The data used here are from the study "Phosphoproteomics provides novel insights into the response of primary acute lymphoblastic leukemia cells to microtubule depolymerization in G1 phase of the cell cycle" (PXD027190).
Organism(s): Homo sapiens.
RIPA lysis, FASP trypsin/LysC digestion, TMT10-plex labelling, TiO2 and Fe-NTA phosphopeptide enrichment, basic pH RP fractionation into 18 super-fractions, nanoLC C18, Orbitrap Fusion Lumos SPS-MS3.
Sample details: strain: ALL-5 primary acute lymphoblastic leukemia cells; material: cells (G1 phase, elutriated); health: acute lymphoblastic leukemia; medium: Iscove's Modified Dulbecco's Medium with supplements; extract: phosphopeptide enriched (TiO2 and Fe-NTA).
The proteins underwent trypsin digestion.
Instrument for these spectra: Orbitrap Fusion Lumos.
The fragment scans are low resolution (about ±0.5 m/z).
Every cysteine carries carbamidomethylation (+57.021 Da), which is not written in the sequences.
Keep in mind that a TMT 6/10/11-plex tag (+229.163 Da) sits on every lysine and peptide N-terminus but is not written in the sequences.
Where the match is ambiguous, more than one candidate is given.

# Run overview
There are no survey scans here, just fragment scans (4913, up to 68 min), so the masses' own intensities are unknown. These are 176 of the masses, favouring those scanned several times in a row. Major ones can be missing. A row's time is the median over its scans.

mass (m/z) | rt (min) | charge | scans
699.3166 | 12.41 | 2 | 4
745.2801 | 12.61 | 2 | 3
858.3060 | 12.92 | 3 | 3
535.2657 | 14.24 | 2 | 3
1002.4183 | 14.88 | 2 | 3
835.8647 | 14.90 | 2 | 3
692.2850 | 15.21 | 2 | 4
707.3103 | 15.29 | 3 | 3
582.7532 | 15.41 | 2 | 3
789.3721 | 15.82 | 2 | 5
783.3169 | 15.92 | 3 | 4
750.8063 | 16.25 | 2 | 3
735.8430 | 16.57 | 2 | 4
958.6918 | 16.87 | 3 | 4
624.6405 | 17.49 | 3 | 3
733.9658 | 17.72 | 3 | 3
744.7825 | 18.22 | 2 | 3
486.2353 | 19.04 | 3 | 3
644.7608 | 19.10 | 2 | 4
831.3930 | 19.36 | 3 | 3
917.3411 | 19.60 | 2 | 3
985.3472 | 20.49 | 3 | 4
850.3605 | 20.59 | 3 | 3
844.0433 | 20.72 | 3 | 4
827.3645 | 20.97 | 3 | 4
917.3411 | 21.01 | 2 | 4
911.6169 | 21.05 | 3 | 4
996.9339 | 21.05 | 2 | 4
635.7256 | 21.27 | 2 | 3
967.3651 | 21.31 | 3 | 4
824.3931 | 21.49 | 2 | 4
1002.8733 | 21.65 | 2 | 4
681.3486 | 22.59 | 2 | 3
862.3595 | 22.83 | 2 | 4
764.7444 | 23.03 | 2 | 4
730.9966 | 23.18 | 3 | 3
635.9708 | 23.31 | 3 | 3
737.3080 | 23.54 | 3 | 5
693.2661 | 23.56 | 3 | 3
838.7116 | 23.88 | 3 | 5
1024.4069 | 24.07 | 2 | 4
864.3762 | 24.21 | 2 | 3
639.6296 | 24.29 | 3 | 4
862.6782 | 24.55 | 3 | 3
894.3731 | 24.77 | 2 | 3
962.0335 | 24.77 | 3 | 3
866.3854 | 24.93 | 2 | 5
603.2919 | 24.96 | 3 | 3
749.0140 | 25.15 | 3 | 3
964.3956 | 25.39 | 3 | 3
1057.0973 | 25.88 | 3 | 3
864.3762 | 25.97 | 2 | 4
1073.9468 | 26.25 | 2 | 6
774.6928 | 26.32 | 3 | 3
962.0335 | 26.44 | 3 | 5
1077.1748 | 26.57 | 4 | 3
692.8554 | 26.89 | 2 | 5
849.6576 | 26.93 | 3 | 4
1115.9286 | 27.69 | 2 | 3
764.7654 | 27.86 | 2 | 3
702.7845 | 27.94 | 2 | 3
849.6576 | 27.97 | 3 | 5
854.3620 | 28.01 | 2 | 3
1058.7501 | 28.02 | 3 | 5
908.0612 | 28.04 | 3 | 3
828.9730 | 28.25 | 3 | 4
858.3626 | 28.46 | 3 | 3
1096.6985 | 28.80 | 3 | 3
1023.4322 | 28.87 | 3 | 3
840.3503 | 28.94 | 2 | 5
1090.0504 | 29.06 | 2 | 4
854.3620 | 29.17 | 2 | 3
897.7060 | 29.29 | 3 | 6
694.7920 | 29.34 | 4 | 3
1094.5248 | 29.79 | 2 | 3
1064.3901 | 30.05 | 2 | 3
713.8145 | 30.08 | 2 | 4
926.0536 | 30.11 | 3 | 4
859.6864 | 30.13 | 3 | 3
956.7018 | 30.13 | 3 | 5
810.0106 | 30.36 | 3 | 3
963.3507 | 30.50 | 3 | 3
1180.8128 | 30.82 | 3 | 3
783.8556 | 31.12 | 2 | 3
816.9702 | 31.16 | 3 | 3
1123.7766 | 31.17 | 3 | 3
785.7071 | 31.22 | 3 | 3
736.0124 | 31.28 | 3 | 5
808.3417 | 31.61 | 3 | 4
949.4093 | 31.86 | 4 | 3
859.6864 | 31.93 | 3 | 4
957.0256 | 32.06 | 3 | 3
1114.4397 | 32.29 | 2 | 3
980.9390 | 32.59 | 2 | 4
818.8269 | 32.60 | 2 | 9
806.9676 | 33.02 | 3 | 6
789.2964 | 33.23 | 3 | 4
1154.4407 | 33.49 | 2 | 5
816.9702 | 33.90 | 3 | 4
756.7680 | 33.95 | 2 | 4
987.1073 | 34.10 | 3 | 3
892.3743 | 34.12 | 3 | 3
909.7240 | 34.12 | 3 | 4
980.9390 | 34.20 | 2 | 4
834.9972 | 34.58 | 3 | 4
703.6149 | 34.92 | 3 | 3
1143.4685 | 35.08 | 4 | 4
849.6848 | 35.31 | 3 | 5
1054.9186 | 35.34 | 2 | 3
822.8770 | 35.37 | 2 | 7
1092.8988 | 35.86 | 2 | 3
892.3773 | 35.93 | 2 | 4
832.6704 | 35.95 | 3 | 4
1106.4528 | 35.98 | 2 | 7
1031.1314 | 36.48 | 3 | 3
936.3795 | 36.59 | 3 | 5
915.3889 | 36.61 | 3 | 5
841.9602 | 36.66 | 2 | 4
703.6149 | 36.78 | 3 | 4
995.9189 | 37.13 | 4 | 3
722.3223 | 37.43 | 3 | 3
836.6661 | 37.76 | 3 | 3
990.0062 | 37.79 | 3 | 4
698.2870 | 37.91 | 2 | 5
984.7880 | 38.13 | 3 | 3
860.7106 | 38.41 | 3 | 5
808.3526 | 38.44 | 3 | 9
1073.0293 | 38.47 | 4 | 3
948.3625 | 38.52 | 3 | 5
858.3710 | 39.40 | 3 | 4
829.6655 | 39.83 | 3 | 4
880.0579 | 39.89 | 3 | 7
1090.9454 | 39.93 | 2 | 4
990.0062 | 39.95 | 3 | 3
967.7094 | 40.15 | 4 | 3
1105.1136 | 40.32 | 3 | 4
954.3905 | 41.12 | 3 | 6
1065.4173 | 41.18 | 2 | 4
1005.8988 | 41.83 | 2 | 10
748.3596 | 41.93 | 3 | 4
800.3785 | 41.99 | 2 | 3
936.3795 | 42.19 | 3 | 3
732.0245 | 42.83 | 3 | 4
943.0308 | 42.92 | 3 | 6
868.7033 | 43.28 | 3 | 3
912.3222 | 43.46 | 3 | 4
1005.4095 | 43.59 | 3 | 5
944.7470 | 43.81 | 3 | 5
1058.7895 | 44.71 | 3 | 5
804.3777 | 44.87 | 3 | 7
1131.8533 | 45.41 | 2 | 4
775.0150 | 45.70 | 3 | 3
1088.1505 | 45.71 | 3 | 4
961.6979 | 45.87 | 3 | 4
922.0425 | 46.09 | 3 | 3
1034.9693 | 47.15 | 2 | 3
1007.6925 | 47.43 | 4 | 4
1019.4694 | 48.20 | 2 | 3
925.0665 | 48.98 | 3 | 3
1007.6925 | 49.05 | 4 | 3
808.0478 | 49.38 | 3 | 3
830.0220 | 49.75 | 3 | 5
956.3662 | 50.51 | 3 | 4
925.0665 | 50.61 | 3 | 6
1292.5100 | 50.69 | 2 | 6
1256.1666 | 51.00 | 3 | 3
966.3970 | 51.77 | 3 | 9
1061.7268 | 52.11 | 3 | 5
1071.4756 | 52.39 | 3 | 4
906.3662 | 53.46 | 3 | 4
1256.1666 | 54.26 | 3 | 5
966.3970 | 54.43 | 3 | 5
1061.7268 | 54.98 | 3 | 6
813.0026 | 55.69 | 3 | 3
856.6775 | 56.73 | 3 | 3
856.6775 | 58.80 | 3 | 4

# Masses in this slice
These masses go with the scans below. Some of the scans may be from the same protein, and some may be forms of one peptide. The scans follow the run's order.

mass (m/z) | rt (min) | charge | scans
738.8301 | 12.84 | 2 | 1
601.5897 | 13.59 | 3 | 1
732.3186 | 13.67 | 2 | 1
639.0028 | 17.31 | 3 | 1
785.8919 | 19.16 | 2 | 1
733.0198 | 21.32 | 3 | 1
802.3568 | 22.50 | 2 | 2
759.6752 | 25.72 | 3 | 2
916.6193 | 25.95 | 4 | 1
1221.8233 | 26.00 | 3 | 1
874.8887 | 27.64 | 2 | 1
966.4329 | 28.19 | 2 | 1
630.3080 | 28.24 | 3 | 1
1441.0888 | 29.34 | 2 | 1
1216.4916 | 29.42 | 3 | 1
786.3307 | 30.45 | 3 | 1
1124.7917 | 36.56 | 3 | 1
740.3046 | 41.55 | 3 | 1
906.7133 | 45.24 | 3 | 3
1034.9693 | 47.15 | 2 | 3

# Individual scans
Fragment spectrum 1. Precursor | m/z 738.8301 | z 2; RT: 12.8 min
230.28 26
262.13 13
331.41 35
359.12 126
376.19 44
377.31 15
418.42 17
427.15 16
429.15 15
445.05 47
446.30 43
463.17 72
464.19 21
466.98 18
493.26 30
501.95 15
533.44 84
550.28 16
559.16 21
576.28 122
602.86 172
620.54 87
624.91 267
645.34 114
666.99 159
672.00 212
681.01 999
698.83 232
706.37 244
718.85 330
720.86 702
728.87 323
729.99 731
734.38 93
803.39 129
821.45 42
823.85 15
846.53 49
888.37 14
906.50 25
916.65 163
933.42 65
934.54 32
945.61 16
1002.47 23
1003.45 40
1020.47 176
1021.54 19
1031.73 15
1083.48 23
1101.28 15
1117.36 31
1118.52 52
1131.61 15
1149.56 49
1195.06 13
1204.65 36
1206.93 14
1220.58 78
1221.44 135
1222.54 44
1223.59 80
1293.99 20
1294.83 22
Proposed sequence: ESSSNS[Phospho]LSNSR
Match probability: 55%
Competing matches: ESSSNSLS[Phospho]NSR (40%)
The doubt is over which residue is modified.
From: Putative RNA-binding protein 15B (RBM15B, Q8NDT2)
Ion assignments (top candidate):
m/z 262.13: y2
m/z 331.41: a1
m/z 359.12: b1
m/z 376.19: y3
m/z 377.31: y3 M+1
m/z 463.17: y4
m/z 464.19: y4 M+1
m/z 533.44: b3
m/z 576.28: y5
m/z 620.54: b4
m/z 645.34: y6-H3PO4
m/z 706.37: a5
m/z 729.99: parent-H2O^2
m/z 734.38: b5
m/z 803.39: b6-H3PO4
m/z 846.53: y8-H3PO4
m/z 916.65: b7-H3PO4
m/z 933.42: y9-H3PO4
m/z 934.54: y9-H3PO4 M+1
m/z 1003.45: b8-H3PO4
m/z 1020.47: y10-H3PO4
m/z 1021.54: y10-H3PO4 M+1
m/z 1083.48: b8-H2O
m/z 1117.36: b9-H3PO4
m/z 1118.52: y10
m/z 1204.65: b10-H3PO4

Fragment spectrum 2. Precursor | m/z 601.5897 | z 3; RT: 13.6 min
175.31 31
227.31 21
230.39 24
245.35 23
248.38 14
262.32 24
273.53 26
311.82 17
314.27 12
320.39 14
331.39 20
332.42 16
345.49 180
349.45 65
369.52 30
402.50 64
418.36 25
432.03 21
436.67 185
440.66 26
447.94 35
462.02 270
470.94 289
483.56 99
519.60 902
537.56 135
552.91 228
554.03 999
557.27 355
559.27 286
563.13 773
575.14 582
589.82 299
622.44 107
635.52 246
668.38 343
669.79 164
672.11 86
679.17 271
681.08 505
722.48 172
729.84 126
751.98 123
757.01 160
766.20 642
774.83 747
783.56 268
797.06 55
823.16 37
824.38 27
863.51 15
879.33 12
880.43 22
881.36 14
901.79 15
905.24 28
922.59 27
Proposed sequence: DGYGGSRDS[Phospho]YSSSR
Match probability: 45%
Competing matches: DGYGGSRDSYSS[Phospho]SR (25%); DGYGGSRDSYS[Phospho]SSR (25%)
The doubt is over which residue is modified.
From: RNA-binding motif protein, X chromosome (RBMX, P38159) (or a close relative)
Ion assignments (top candidate):
m/z 462.02: b7^2 or y12-H2O^3
m/z 519.60: y8^2 or b8^2
m/z 554.03: b9-H3PO4^2
m/z 563.13: y9^2
m/z 622.44: b4
m/z 635.52: b10-H3PO4^2
m/z 668.38: y6-H3PO4
m/z 679.17: b5
m/z 681.08: y13-H3PO4^2
m/z 722.48: b12-H3PO4^2
m/z 729.84: y13^2
m/z 766.20: y6 or b6
m/z 922.59: b7

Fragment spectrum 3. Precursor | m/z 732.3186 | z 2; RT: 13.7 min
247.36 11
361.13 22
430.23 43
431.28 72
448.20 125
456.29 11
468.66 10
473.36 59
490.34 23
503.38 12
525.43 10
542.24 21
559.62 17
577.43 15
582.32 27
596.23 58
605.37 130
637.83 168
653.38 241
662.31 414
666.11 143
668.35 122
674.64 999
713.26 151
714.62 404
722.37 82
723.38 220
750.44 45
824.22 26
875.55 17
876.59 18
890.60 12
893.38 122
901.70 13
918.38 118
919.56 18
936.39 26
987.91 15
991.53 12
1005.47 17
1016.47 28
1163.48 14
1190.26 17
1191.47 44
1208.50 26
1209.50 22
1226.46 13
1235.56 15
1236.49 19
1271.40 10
Proposed sequence: SRS[Phospho]CSESWR
Match probability: 85%
Competing matches: SRSCS[Phospho]ESWR (10%)
The doubt is over which residue is modified.
From: Rho guanine nucleotide exchange factor 18 (ARHGEF18, Q6ZSZ5)
Ion assignments (top candidate):
m/z 361.13: y2
m/z 430.23: y3-H2O
m/z 431.28: y3-NH3
m/z 448.20: y3
m/z 473.36: b2
m/z 542.24: b3-H3PO4
m/z 596.23: b8-H3PO4^2
m/z 723.38: parent-H2O^2
m/z 824.22: y6
m/z 893.38: y7-H3PO4
m/z 918.38: b6-H3PO4
m/z 919.56: b6-H3PO4 M+1
m/z 1005.47: b7-H3PO4
m/z 1016.47: b6
m/z 1191.47: b8-H3PO4

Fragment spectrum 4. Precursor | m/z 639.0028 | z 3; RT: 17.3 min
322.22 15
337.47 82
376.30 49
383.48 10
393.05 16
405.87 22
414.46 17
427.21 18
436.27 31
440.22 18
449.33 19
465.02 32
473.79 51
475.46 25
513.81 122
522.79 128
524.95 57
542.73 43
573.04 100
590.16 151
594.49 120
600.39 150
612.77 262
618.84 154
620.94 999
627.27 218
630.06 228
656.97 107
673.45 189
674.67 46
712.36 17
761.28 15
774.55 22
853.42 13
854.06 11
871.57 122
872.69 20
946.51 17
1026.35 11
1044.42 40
Proposed sequence: RS[Phospho]STSSEPTPTVK
Match probability: 85%
Competing matches: RSS[Phospho]TSSEPTPTVK (5%)
The doubt is over which residue is modified.
From: Cytospin-A (SPECC1L, Q69YQ0)
Ion assignments (top candidate):
m/z 337.47: y4^2
m/z 376.30: y1
m/z 436.27: y6^2
m/z 473.79: b7-H3PO4^2
m/z 475.46: y2
m/z 513.81: b7-H2O^2
m/z 573.04: b9-H3PO4^2
m/z 612.77: b9-H2O^2
m/z 620.94: b10-H3PO4^2
m/z 673.45: y4
m/z 774.55: y5
m/z 871.57: y6
m/z 872.69: y6 M+1
m/z 946.51: b7-H3PO4
m/z 1044.42: b7

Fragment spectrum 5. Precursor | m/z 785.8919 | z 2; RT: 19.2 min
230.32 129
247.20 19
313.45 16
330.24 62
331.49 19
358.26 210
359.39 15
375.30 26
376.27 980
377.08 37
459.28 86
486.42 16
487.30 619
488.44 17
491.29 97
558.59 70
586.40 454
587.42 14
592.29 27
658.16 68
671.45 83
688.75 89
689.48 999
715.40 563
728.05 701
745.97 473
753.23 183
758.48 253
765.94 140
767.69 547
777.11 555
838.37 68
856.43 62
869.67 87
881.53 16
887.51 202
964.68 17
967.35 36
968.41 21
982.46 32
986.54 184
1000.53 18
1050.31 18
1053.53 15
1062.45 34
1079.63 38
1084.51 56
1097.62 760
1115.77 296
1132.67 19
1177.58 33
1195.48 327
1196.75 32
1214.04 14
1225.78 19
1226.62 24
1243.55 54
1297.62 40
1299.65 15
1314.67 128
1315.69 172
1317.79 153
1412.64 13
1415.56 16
Proposed sequence: QEVES[Phospho]PTDK
Match probability: 99%
From: Transcriptional activator Myb (MYB, P10242)
Ion assignments:
m/z 330.24: a1
m/z 358.26: b1
m/z 359.39: b1 M+1
m/z 376.27: y1
m/z 377.08: y1 M+1
m/z 459.28: a2
m/z 487.30: b2
m/z 488.44: b2 M+1
m/z 491.29: y2
m/z 586.40: b3
m/z 587.42: b3 M+1
m/z 592.29: y3
m/z 671.45: y4-H2O
m/z 689.48: y4
m/z 715.40: b4
m/z 758.48: y5-H3PO4
m/z 777.11: parent-H2O^2
m/z 838.37: y5-H2O
m/z 856.43: y5
m/z 881.53: b6-H3PO4
m/z 887.51: y6-H3PO4
m/z 967.35: y6-H2O
m/z 982.46: b7-H3PO4
m/z 986.54: y7-H3PO4
m/z 1062.45: b7-H2O
m/z 1084.51: y7
m/z 1097.62: b8-H3PO4
m/z 1177.58: b8-H2O
m/z 1195.48: b8

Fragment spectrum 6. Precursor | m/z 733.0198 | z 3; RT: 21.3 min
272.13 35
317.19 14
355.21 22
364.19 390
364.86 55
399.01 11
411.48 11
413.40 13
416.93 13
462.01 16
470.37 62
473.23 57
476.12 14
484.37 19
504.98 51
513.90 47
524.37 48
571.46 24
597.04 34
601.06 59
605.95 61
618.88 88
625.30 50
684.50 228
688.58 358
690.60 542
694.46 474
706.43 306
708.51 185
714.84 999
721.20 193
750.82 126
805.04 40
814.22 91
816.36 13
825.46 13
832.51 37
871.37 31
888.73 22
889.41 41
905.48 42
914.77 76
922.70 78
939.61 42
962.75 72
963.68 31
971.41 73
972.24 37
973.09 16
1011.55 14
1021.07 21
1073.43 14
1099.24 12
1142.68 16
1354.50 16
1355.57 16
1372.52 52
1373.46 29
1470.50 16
Proposed sequence: SSS[Phospho]QSGSGPSSPDSVLRPR
Match probability: 25%
Competing matches: SS[Phospho]SQSGSGPSSPDSVLRPR (25%); SSSQS[Phospho]GSGPSSPDSVLRPR (15%); SSSQSGSGPSS[Phospho]PDSVLRPR (10%)
The doubt is over which residue is modified.
From: Leucine-rich repeat and calponin homology domain-containing protein 4 (LRCH4, O75427), if the peptide is right
Ion assignments (top candidate):
m/z 272.13: y2
m/z 364.19: y6^2
m/z 470.37: y8^2
m/z 473.23: b3-H3PO4
m/z 504.98: y9-H2O^2
m/z 513.90: y9^2
m/z 524.37: y4-NH3
m/z 571.46: b3
m/z 597.04: y11-H2O^2
m/z 605.95: y11^2
m/z 625.30: y12-H2O^2
m/z 688.58: b5-H3PO4
m/z 706.43: y14^2
m/z 805.04: y16-H2O^2
m/z 814.22: y16^2
m/z 832.51: b7-H3PO4
m/z 889.41: b8-H3PO4
m/z 914.77: b17-H3PO4^2
m/z 939.61: y8
m/z 1073.43: b10-H3PO4
m/z 1355.57: b12
m/z 1372.52: b13-H3PO4
m/z 1373.46: b13-H3PO4 M+1
m/z 1470.50: b13

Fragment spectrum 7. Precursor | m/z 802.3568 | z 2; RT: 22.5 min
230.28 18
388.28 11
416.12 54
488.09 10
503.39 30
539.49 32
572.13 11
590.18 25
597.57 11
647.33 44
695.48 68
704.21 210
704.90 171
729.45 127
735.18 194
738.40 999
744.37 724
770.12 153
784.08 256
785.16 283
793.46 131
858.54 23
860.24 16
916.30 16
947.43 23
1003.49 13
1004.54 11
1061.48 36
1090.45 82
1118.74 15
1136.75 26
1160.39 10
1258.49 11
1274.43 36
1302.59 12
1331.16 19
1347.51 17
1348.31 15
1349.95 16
Proposed sequence: WSSGVGGSGGGS[Phospho]SGR
Match probability: 50%
Competing matches: WSSGVGGSGGGSS[Phospho]GR (45%)
The doubt is over which residue is modified.
From: E3 ubiquitin-protein ligase UBR5 (UBR5, O95071)
Ion assignments (top candidate):
m/z 416.12: b1
m/z 503.39: b2
m/z 590.18: b3
m/z 647.33: b4
m/z 729.45: b5-NH3
m/z 744.37: y8
m/z 784.08: y9-NH3
m/z 785.16: b6-H2O
m/z 793.46: parent-H2O^2
m/z 916.30: y12-H3PO4
m/z 947.43: b8
m/z 1003.49: y13-H3PO4
m/z 1061.48: b10
m/z 1090.45: y14-H3PO4
m/z 1274.43: b13-H3PO4

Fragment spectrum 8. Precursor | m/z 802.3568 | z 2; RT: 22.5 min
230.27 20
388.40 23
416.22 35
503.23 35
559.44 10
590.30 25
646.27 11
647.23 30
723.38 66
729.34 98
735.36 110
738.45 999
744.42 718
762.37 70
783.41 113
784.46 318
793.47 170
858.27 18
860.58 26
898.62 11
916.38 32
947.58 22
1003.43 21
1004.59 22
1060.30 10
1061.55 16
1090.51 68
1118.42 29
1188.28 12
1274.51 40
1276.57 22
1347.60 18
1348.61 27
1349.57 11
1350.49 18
Proposed sequence: WSSGVGGSGGGSS[Phospho]GR
Match probability: 50%
Competing matches: WSSGVGGSGGGS[Phospho]SGR (45%)
The doubt is over which residue is modified.
From: E3 ubiquitin-protein ligase UBR5 (UBR5, O95071)
Ion assignments (top candidate):
m/z 416.22: b1
m/z 503.23: b2
m/z 559.44: y7-H3PO4
m/z 590.30: b3
m/z 646.27: y8-H3PO4
m/z 647.23: b4
m/z 729.34: b5-NH3
m/z 744.42: y8
m/z 783.41: y9-H2O
m/z 793.47: parent-H2O^2
m/z 860.58: b7
m/z 916.38: y12-H3PO4
m/z 947.58: b8
m/z 1003.43: y13-H3PO4
m/z 1004.59: b9
m/z 1061.55: b10
m/z 1090.51: y14-H3PO4
m/z 1118.42: b11
m/z 1274.51: b13-H3PO4

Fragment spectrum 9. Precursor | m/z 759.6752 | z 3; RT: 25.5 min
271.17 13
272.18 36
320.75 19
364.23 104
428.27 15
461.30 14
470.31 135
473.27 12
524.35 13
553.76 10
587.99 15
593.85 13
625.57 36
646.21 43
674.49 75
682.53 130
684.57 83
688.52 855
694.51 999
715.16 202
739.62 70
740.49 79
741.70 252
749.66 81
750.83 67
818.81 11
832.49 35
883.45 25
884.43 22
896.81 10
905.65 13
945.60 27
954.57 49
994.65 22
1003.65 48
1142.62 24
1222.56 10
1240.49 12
Proposed sequence: S[Phospho]SSQSGSGPSS[Phospho]PDSVLRPR
Match probability: 25%
Competing matches: SSS[Phospho]QSGSGPSS[Phospho]PDSVLRPR (25%); SS[Phospho]SQSGSGPSS[Phospho]PDSVLRPR (25%); SSSQS[Phospho]GSGPSS[Phospho]PDSVLRPR (10%)
The doubt is over which residue is modified.
From: Leucine-rich repeat and calponin homology domain-containing protein 4 (LRCH4, O75427)
Ion assignments (top candidate):
m/z 272.18: y2
m/z 364.23: y6^2
m/z 470.31: y8^2
m/z 473.27: b3-H3PO4
m/z 625.57: y12-H3PO4^2
m/z 646.21: y11^2
m/z 674.49: y12^2
m/z 688.52: b5-H3PO4
m/z 832.49: b7-H3PO4
m/z 954.57: b17-H3PO4^2
m/z 994.65: b17-H2O^2
m/z 1240.49: b11-H3PO4

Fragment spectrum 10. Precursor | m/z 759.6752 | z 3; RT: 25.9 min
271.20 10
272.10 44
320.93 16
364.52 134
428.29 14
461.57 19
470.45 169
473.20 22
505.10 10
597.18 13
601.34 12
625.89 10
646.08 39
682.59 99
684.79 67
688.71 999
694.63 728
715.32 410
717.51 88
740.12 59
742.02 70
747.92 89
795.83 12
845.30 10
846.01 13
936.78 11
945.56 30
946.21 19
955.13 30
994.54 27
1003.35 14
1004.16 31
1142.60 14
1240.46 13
Proposed sequence: S[Phospho]SSQSGSGPSS[Phospho]PDSVLRPR
Match probability: 25%
Competing matches: SSS[Phospho]QSGSGPSS[Phospho]PDSVLRPR (20%); SS[Phospho]SQSGSGPSS[Phospho]PDSVLRPR (20%); SSSQS[Phospho]GSGPSS[Phospho]PDSVLRPR (15%)
The doubt is over which residue is modified.
From: Leucine-rich repeat and calponin homology domain-containing protein 4 (LRCH4, O75427), if the peptide is right
Ion assignments (top candidate):
m/z 272.10: y2
m/z 364.52: y6^2
m/z 470.45: y8^2
m/z 473.20: b3-H3PO4
m/z 601.34: b4-H3PO4
m/z 646.08: y11^2
m/z 994.54: b17-H2O^2
m/z 1240.46: b11-H3PO4

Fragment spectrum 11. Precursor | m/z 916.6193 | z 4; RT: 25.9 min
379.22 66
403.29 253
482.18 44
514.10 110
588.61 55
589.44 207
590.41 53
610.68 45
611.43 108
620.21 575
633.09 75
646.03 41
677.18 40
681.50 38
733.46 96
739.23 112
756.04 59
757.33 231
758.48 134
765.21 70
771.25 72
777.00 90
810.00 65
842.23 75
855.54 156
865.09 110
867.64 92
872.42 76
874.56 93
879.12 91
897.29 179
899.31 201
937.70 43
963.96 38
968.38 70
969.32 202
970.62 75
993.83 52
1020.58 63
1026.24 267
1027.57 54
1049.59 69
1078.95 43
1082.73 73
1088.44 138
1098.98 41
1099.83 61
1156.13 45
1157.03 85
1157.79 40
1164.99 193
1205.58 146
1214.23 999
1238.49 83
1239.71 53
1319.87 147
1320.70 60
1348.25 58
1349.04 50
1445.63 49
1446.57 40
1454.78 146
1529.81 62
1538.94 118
Proposed sequence: GQPGPNHEEDADS[Phospho]YENM[Oxidation]DNPDGPDPAWGGGGR
Match probability: 45%
Competing matches: GQPGPNHEEDADSY[Phospho]ENM[Oxidation]DNPDGPDPAWGGGGR (45%)
The doubt is over which residue is modified.
From: B-lymphocyte antigen CD19 (CD19, P15391)
Ion assignments (top candidate):
m/z 379.22: y8^2
m/z 403.29: y5
m/z 514.10: y11^2
m/z 589.44: y6
m/z 590.41: y6 M+1
m/z 620.21: y13^2
m/z 681.50: b11^2
m/z 739.23: y8-H2O or b12^2
m/z 757.33: y8
m/z 758.48: y8 M+1
m/z 865.09: y17^2
m/z 872.42: y9
m/z 968.38: b15^2
m/z 969.32: y10
m/z 1026.24: y11
m/z 1098.98: b17^2
m/z 1238.49: y13
m/z 1319.87: b21^2
m/z 1538.94: y28-H2O^2

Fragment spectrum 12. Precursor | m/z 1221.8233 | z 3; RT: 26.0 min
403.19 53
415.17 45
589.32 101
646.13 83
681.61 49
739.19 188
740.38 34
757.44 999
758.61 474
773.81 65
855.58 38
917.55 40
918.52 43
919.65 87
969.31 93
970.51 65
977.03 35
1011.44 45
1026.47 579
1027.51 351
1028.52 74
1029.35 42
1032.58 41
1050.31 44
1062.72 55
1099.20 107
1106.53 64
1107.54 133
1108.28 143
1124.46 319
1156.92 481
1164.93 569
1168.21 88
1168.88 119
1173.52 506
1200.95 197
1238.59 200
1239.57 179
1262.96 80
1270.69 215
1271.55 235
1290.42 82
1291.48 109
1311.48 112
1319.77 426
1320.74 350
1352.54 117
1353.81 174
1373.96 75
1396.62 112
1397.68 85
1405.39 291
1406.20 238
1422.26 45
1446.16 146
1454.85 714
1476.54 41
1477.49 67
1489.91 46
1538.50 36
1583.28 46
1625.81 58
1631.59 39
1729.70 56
Proposed sequence: GQPGPNHEEDADS[Phospho]YENM[Oxidation]DNPDGPDPAWGGGGR
Match probability: 98%
From: B-lymphocyte antigen CD19 (CD19, P15391)
Ion assignments:
m/z 403.19: y5
m/z 415.17: b2
m/z 589.32: y6
m/z 646.13: b10^2
m/z 681.61: b11^2
m/z 739.19: b12^2 or y8-H2O
m/z 757.44: y8
m/z 758.61: y8 M+1
m/z 773.81: b13-H3PO4^2
m/z 917.55: b7
m/z 919.65: b15-H3PO4^2
m/z 969.31: y10
m/z 970.51: y10 M+1
m/z 1026.47: y11
m/z 1027.51: y11 M+1
m/z 1032.58: y28^3
m/z 1050.31: b17-H3PO4^2
m/z 1099.20: b17^2
m/z 1107.54: b18-H3PO4^2
m/z 1124.46: y12-NH3
m/z 1156.92: b18^2
m/z 1164.93: b19-H3PO4^2
m/z 1238.59: y13
m/z 1239.57: y13 M+1
m/z 1270.69: b21-H3PO4^2
m/z 1290.42: b10
m/z 1319.77: b21^2
m/z 1352.54: y14
m/z 1373.96: y25^2
m/z 1396.62: b23^2
m/z 1405.39: b24-H3PO4^2
m/z 1476.54: b12

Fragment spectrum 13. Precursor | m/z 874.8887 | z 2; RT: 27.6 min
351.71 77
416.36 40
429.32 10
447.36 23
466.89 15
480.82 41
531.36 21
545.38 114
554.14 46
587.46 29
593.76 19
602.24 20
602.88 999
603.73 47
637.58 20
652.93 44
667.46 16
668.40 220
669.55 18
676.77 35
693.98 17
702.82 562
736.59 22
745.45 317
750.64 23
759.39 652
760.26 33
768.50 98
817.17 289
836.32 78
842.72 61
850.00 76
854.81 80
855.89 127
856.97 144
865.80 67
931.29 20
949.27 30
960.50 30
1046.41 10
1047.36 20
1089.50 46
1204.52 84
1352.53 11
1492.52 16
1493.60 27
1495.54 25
Proposed sequence: KDEEEDMS[Phospho]LD
Match probability: 99%
From: Proteasomal ubiquitin receptor ADRM1 (ADRM1, Q16186)
Ion assignments:
m/z 447.36: y4-H3PO4
m/z 545.38: y4 or b5^2
m/z 587.46: b1
m/z 602.88: b6^2
m/z 668.40: b7^2
m/z 702.82: b8-H3PO4^2
m/z 759.39: b9-H3PO4^2
m/z 949.27: y8-H3PO4
m/z 960.50: b4
m/z 1089.50: b5
m/z 1204.52: b6

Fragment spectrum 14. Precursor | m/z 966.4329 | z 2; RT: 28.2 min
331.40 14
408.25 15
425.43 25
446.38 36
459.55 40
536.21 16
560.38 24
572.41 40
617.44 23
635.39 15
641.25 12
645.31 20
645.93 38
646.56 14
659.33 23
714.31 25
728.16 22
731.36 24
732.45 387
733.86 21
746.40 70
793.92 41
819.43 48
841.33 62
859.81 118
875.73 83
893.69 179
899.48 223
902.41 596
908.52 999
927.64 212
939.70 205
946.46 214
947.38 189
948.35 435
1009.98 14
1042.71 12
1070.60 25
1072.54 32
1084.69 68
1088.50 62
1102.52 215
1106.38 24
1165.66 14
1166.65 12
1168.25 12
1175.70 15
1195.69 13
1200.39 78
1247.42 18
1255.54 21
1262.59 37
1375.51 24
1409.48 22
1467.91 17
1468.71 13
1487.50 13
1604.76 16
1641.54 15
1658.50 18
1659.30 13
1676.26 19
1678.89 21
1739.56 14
Proposed sequence: TQTGDSS[Phospho]SISSFSYR
Match probability: 90%
Competing matches: TQTGDS[Phospho]SSISSFSYR (5%); TQTGDSSS[Phospho]ISSFSYR (5%)
The doubt is over which residue is modified.
From: GRIP1-associated protein 1 (GRIPAP1, Q4V328)
Ion assignments (top candidate):
m/z 425.43: y3
m/z 459.55: b2
m/z 560.38: b3
m/z 572.41: y4
m/z 617.44: b4
m/z 659.33: y5
m/z 714.31: b5-H2O
m/z 732.45: b5
m/z 746.40: y6
m/z 819.43: b6
m/z 841.33: y7-H2O
m/z 859.81: y7
m/z 946.46: y8
m/z 1088.50: b9-H3PO4
m/z 1102.52: y10-H3PO4
m/z 1175.70: b10-H3PO4
m/z 1200.39: y10
m/z 1255.54: b10-H2O
m/z 1262.59: b11-H3PO4
m/z 1375.51: y13-H3PO4
m/z 1409.48: b12-H3PO4

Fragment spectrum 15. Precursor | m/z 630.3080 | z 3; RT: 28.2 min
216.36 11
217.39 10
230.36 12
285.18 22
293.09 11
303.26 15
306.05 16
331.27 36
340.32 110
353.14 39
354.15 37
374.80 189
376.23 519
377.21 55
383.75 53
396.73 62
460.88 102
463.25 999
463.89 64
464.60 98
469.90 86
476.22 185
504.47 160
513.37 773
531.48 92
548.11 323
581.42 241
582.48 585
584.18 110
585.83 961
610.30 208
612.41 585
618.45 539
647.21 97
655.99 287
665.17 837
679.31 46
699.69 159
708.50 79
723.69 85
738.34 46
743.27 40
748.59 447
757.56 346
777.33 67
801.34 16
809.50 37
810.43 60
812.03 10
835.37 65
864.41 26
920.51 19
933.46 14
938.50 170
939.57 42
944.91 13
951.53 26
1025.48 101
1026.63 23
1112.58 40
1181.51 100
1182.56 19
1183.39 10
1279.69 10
Proposed sequence: TFGSTSQSSS[Phospho]FSK
Match probability: 98%
From: Zinc finger protein 644 (ZNF644, Q9H582)
Ion assignments:
m/z 331.27: b1
m/z 340.32: y4-H3PO4^2
m/z 376.23: y1
m/z 377.21: y1 M+1
m/z 383.75: y5-H3PO4^2
m/z 396.73: b6-H2O^2
m/z 460.88: b7-H2O^2
m/z 463.25: y2
m/z 469.90: b7^2
m/z 476.22: y6^2
m/z 504.47: b8-H2O^2
m/z 513.37: b8^2
m/z 584.18: y8^2
m/z 610.30: y3
m/z 665.17: b11-H3PO4^2
m/z 679.31: y4-H3PO4
m/z 708.50: b12-H3PO4^2
m/z 748.59: b12-H2O^2
m/z 757.56: b12^2
m/z 777.33: y4
m/z 810.43: b6
m/z 864.41: y5
m/z 938.50: b7
m/z 939.57: b7 M+1
m/z 951.53: y6
m/z 1025.48: b8
m/z 1026.63: b8 M+1
m/z 1112.58: b9
m/z 1181.51: b10-H3PO4
m/z 1182.56: b10-H3PO4 M+1

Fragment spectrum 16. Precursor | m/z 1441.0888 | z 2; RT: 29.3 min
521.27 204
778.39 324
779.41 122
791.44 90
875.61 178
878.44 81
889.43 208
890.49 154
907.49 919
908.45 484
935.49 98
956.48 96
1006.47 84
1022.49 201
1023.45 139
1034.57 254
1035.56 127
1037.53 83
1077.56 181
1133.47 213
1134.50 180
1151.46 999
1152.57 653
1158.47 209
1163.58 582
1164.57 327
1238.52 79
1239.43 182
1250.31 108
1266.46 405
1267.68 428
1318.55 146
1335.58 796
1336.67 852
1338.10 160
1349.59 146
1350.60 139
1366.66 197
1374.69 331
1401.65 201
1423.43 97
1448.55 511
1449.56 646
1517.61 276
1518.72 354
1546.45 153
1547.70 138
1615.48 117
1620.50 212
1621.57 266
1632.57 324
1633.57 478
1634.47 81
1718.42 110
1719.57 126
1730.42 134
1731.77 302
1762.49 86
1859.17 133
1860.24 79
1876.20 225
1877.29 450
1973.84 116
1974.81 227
Proposed sequence: LSSNCSGVEGDVT[Phospho]DEDEGAEMSQR
Match probability: 99%
From: Inactive phospholipase C-like protein 2 (PLCL2, Q9UPR0)
Ion assignments:
m/z 521.27: y4
m/z 778.39: y7
m/z 779.41: y7 M+1
m/z 791.44: b5
m/z 875.61: y16-H3PO4^2
m/z 878.44: b6
m/z 889.43: y8-H2O
m/z 907.49: y8
m/z 908.45: y8 M+1
m/z 935.49: b7
m/z 1006.47: a8
m/z 1022.49: y9
m/z 1023.45: y9 M+1
m/z 1034.57: b8
m/z 1035.56: b8 M+1
m/z 1133.47: y10-H2O
m/z 1151.46: y10
m/z 1152.57: y10 M+1
m/z 1163.58: b9
m/z 1164.57: b9 M+1
m/z 1266.46: y11
m/z 1318.55: b11-NH3
m/z 1335.58: b11
m/z 1349.59: y12-H3PO4
m/z 1350.60: y12-H3PO4 M+1
m/z 1448.55: y13-H3PO4
m/z 1517.61: b13-H3PO4
m/z 1974.81: b16

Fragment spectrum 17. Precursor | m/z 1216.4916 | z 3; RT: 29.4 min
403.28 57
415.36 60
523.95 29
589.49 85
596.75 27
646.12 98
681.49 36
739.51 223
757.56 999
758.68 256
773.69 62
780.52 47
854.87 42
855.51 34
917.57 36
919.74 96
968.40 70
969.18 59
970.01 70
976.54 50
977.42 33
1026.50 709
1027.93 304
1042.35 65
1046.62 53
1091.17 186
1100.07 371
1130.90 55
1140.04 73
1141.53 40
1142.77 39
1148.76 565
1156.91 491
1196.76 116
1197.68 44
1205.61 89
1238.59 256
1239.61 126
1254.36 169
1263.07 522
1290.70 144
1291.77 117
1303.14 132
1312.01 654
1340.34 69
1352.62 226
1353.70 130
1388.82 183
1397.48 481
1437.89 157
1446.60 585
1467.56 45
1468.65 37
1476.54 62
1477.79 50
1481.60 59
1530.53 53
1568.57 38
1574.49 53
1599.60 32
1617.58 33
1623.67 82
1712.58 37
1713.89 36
Relative to scan 12, the neutral mass is about 16.00 Da lighter. Recurring here: scan 12's b11^2, b12, y5, y6, y8, y11, y13 and y14. Moved by the same mass, divided by the ion's charge: that scan's b17^2 to 1091.17, b18^2 to 1148.76, b23^2 to 1388.82.
Proposed sequence: GQPGPNHEEDADS[Phospho]YENMDNPDGPDPAWGGGGR
Match probability: 98%
From: B-lymphocyte antigen CD19 (CD19, P15391)
Ion assignments:
m/z 403.28: y5
m/z 415.36: b2
m/z 523.95: b8^2
m/z 589.49: y6
m/z 646.12: b10^2
m/z 681.49: b11^2
m/z 757.56: y8
m/z 758.68: y8 M+1
m/z 780.52: b6
m/z 854.87: b14-H3PO4^2
m/z 917.57: b7
m/z 919.74: b15-H3PO4^2
m/z 968.40: b15^2
m/z 976.54: b16-H3PO4^2
m/z 1026.50: y11
m/z 1046.62: b8
m/z 1091.17: b17^2
m/z 1141.53: y12
m/z 1148.76: b18^2
m/z 1156.91: b19-H3PO4^2
m/z 1196.76: b19-H2O^2
m/z 1205.61: b19^2
m/z 1238.59: y13
m/z 1239.61: y13 M+1
m/z 1254.36: b20^2
m/z 1290.70: b10
m/z 1291.77: b10 M+1
m/z 1340.34: b22^2
m/z 1352.62: y14
m/z 1353.70: y14 M+1
m/z 1388.82: b23^2
m/z 1397.48: b24-H3PO4^2
m/z 1467.56: y15
m/z 1468.65: y15 M+1
m/z 1476.54: b12
m/z 1481.60: b26-H3PO4^2
m/z 1568.57: y29^2
m/z 1574.49: b27-H3PO4^2

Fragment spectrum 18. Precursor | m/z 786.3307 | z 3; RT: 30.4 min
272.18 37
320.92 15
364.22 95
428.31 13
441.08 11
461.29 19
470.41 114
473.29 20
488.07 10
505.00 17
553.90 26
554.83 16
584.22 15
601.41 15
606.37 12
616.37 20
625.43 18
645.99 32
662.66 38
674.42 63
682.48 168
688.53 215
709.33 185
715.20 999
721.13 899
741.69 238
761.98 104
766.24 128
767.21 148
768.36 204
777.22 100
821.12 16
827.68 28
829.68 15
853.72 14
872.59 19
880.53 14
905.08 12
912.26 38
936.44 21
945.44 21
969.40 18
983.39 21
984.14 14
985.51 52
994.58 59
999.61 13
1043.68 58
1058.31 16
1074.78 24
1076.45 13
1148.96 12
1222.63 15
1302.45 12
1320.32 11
Proposed sequence: SS[Phospho]SQS[Phospho]GSGPSS[Phospho]PDSVLRPR
Match probability: 15%
Competing matches: S[Phospho]SSQS[Phospho]GSGPSS[Phospho]PDSVLRPR (15%); SSS[Phospho]QS[Phospho]GSGPSS[Phospho]PDSVLRPR (15%); SS[Phospho]SQSGS[Phospho]GPSS[Phospho]PDSVLRPR (15%)
The doubt is over which residue is modified.
From: Leucine-rich repeat and calponin homology domain-containing protein 4 (LRCH4, O75427), if the peptide is right
Ion assignments (top candidate):
m/z 272.18: y2
m/z 364.22: y6^2
m/z 470.41: y8^2
m/z 645.99: y11^2
m/z 674.42: y12^2
m/z 767.21: b13-H3PO4^2
m/z 768.36: b5-H3PO4
m/z 912.26: b7-H3PO4
m/z 994.58: b17-H3PO4^2

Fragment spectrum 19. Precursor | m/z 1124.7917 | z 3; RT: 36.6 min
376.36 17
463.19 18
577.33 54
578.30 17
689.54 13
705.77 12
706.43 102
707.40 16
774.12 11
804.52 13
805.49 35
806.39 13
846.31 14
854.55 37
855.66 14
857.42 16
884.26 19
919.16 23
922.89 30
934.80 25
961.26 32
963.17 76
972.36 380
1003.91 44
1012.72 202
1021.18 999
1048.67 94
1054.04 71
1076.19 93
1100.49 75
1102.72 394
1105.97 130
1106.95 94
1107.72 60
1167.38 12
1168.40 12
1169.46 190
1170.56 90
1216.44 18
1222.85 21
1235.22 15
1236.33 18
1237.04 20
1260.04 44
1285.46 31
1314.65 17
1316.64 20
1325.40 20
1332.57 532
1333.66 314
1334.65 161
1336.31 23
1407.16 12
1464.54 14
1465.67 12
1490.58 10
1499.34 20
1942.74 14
Proposed sequence: ESTGSYSDLYPDSDDS[Phospho]S[Phospho]EDQVENSK
Match probability: 45%
Competing matches: ESTGSYSDLYPDS[Phospho]DDS[Phospho]SEDQVENSK (30%); ESTGSYSDLYPDS[Phospho]DDSS[Phospho]EDQVENSK (25%)
The doubt is over which residue is modified.
From: Ubiquitin carboxyl-terminal hydrolase 34 (USP34, Q70CQ2)
Ion assignments (top candidate):
m/z 577.33: y3
m/z 578.30: y3 M+1
m/z 706.43: y4
m/z 805.49: y5
m/z 806.39: y5 M+1
m/z 854.55: b6
m/z 855.66: b6 M+1
m/z 972.36: y14^2
m/z 1012.72: y15-NH3^2
m/z 1021.18: y15^2
m/z 1048.67: y7
m/z 1102.72: y16^2
m/z 1169.46: b9
m/z 1170.56: b9 M+1
m/z 1260.04: y19^2
m/z 1285.46: b21-H3PO4^2
m/z 1332.57: b10
m/z 1333.66: b10 M+1
m/z 1336.31: y21-H3PO4^2
m/z 1942.74: y15-H3PO4

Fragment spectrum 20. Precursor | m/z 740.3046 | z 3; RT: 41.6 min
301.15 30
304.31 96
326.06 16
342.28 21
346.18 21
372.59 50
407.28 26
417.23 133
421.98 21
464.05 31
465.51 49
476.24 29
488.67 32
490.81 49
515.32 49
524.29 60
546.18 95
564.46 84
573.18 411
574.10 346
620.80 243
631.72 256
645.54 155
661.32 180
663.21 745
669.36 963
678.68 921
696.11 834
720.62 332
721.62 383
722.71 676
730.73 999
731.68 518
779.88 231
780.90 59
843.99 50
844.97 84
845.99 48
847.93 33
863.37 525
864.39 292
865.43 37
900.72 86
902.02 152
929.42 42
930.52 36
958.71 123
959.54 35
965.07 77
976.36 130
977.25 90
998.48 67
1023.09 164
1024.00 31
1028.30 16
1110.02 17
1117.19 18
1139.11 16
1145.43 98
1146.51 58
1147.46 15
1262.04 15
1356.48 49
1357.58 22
Proposed sequence: TDAS[Phospho]SASS[Phospho]FLDSDELER
Match probability: 30%
Competing matches: TDASS[Phospho]ASS[Phospho]FLDSDELER (30%); T[Phospho]DASSASS[Phospho]FLDSDELER (20%); TDAS[Phospho]SAS[Phospho]SFLDSDELER (5%)
The doubt is over which residue is modified.
From: RNA-binding protein 39 (RBM39, Q14498)
Ion assignments (top candidate):
m/z 304.31: y2
m/z 417.23: y3
m/z 488.67: y8^2
m/z 546.18: y4
m/z 573.18: b9-H3PO4^2
m/z 645.54: y10^2
m/z 661.32: y5
m/z 678.68: b10^2
m/z 730.73: b12-H3PO4^2
m/z 779.88: b12^2
m/z 863.37: y7
m/z 864.39: y7 M+1
m/z 902.02: b14^2
m/z 929.42: b7
m/z 958.71: b15^2
m/z 976.36: y8
m/z 977.25: y8 M+1
m/z 998.48: b8-H3PO4
m/z 1023.09: b16^2
m/z 1145.43: b9-H3PO4
m/z 1146.51: b9-H3PO4 M+1
m/z 1356.48: b10
m/z 1357.58: b10 M+1

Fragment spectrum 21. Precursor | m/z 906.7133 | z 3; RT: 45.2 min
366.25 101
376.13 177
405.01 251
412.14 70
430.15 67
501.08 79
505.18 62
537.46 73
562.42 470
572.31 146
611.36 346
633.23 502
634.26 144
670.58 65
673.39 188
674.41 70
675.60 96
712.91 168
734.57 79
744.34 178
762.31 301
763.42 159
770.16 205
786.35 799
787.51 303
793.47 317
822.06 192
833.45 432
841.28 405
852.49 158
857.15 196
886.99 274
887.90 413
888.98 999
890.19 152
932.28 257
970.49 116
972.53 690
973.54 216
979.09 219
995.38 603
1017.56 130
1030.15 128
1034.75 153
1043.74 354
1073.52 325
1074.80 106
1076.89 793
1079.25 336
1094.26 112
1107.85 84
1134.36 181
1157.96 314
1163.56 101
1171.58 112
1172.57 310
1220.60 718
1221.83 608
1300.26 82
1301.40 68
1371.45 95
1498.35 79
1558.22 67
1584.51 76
Proposed sequence: DNLTLWTS[Phospho]DTQGDEAEAGEGGEN
Match probability: 75%
Competing matches: DNLTLWTSDT[Phospho]QGDEAEAGEGGEN (20%)
The doubt is over which residue is modified.
From: 14-3-3 protein zeta/delta (YWHAZ, P63104)
Ion assignments (top candidate):
m/z 376.13: y4
m/z 505.18: y5
m/z 537.46: b7^2
m/z 562.42: y6
m/z 572.31: b3
m/z 633.23: y7
m/z 634.26: y7 M+1
m/z 673.39: b4
m/z 674.41: b4 M+1
m/z 744.34: y8-H2O or b11-H3PO4^2
m/z 762.31: y8
m/z 763.42: y8 M+1
m/z 786.35: b5
m/z 787.51: b5 M+1
m/z 833.45: y9
m/z 972.53: b6
m/z 973.54: b6 M+1
m/z 979.09: b15^2
m/z 1030.15: b17-H3PO4^2
m/z 1043.74: b16^2
m/z 1073.52: b7
m/z 1079.25: b17^2
m/z 1107.85: b18^2
m/z 1134.36: y12
m/z 1584.51: b11

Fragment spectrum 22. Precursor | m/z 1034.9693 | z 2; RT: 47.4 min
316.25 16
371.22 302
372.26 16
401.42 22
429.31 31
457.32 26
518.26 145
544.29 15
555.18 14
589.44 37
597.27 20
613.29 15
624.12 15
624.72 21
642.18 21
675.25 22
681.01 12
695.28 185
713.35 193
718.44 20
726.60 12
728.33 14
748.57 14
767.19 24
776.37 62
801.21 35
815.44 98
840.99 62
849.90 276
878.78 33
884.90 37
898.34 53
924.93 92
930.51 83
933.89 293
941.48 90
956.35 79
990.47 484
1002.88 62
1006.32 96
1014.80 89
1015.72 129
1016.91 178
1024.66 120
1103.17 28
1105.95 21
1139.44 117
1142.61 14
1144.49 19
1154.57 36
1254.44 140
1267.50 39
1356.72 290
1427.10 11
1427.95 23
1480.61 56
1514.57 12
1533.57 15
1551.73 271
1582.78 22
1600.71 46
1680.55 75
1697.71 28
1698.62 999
Proposed sequence: SS[Phospho]ASAPDVDDPEAFPALA
Match probability: 65%
Competing matches: S[Phospho]SASAPDVDDPEAFPALA (30%)
The doubt is over which residue is modified.
From: SERPINE1 mRNA-binding protein 1 (SERBP1, Q8NC51)
Ion assignments (top candidate):
m/z 371.22: y4
m/z 372.26: y4 M+1
m/z 457.32: b3-H3PO4
m/z 518.26: y5
m/z 544.29: b4-H3PO4
m/z 589.44: y6
m/z 642.18: b4
m/z 695.28: b5-H2O
m/z 713.35: b5
m/z 718.44: y7
m/z 815.44: y8
m/z 930.51: y9
m/z 1006.32: b8-H2O
m/z 1024.66: b8
m/z 1139.44: b9
m/z 1254.44: b10
m/z 1356.72: y13
m/z 1480.61: b12
m/z 1551.73: b13
m/z 1600.71: b14-H3PO4
m/z 1680.55: b14-H2O
m/z 1697.71: b15-H3PO4
m/z 1698.62: b14

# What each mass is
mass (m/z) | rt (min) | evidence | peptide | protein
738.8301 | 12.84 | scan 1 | ESSSNS[Phospho]LSNSR (site uncertain) | RBM15B
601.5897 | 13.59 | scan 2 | DGYGGSRDS[Phospho]YSSSR (site uncertain) | RBMX (or a close relative)
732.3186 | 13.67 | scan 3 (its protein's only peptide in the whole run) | SRS[Phospho]CSESWR (site uncertain) | ARHGEF18 (rests on one peptide)
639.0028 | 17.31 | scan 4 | RS[Phospho]STSSEPTPTVK (site uncertain) | SPECC1L
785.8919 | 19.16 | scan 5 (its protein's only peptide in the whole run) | QEVES[Phospho]PTDK | MYB (rests on one peptide)
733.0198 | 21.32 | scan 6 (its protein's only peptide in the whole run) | SSS[Phospho]QSGSGPSSPDSVLRPR (only a guess) | LRCH4, if the peptide is right (rests on one peptide)
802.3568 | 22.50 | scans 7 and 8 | WSSGVGGSGGGSS[Phospho]GR (site uncertain) | UBR5
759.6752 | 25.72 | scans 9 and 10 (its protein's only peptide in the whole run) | S[Phospho]SSQSGSGPSS[Phospho]PDSVLRPR (site uncertain) | LRCH4 (rests on one peptide)
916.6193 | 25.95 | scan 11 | GQPGPNHEEDADS[Phospho]YENM[Oxidation]DNPDGPDPAWGGGGR (site uncertain) | CD19
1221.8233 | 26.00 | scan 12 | GQPGPNHEEDADS[Phospho]YENM[Oxidation]DNPDGPDPAWGGGGR | CD19
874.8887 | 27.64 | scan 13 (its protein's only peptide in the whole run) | KDEEEDMS[Phospho]LD | ADRM1 (rests on one peptide)
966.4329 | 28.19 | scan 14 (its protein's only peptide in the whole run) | TQTGDSS[Phospho]SISSFSYR (site uncertain) | GRIPAP1 (rests on one peptide)
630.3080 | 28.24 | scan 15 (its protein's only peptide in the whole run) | TFGSTSQSSS[Phospho]FSK | ZNF644 (rests on one peptide)
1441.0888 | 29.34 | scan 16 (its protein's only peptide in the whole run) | LSSNCSGVEGDVT[Phospho]DEDEGAEMSQR | PLCL2 (rests on one peptide)
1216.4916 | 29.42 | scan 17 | GQPGPNHEEDADS[Phospho]YENMDNPDGPDPAWGGGGR | CD19
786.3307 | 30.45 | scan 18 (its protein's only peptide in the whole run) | SS[Phospho]SQS[Phospho]GSGPSS[Phospho]PDSVLRPR (only a guess) | LRCH4, if the peptide is right (rests on one peptide)
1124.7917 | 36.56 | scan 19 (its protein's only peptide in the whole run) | ESTGSYSDLYPDSDDS[Phospho]S[Phospho]EDQVENSK (site uncertain) | USP34 (rests on one peptide)
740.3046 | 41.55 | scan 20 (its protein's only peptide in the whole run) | TDAS[Phospho]SASS[Phospho]FLDSDELER (site uncertain) | RBM39 (rests on one peptide)
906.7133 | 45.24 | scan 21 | DNLTLWTS[Phospho]DTQGDEAEAGEGGEN (site uncertain) | YWHAZ
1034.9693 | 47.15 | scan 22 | SS[Phospho]ASAPDVDDPEAFPALA (site uncertain) | SERBP1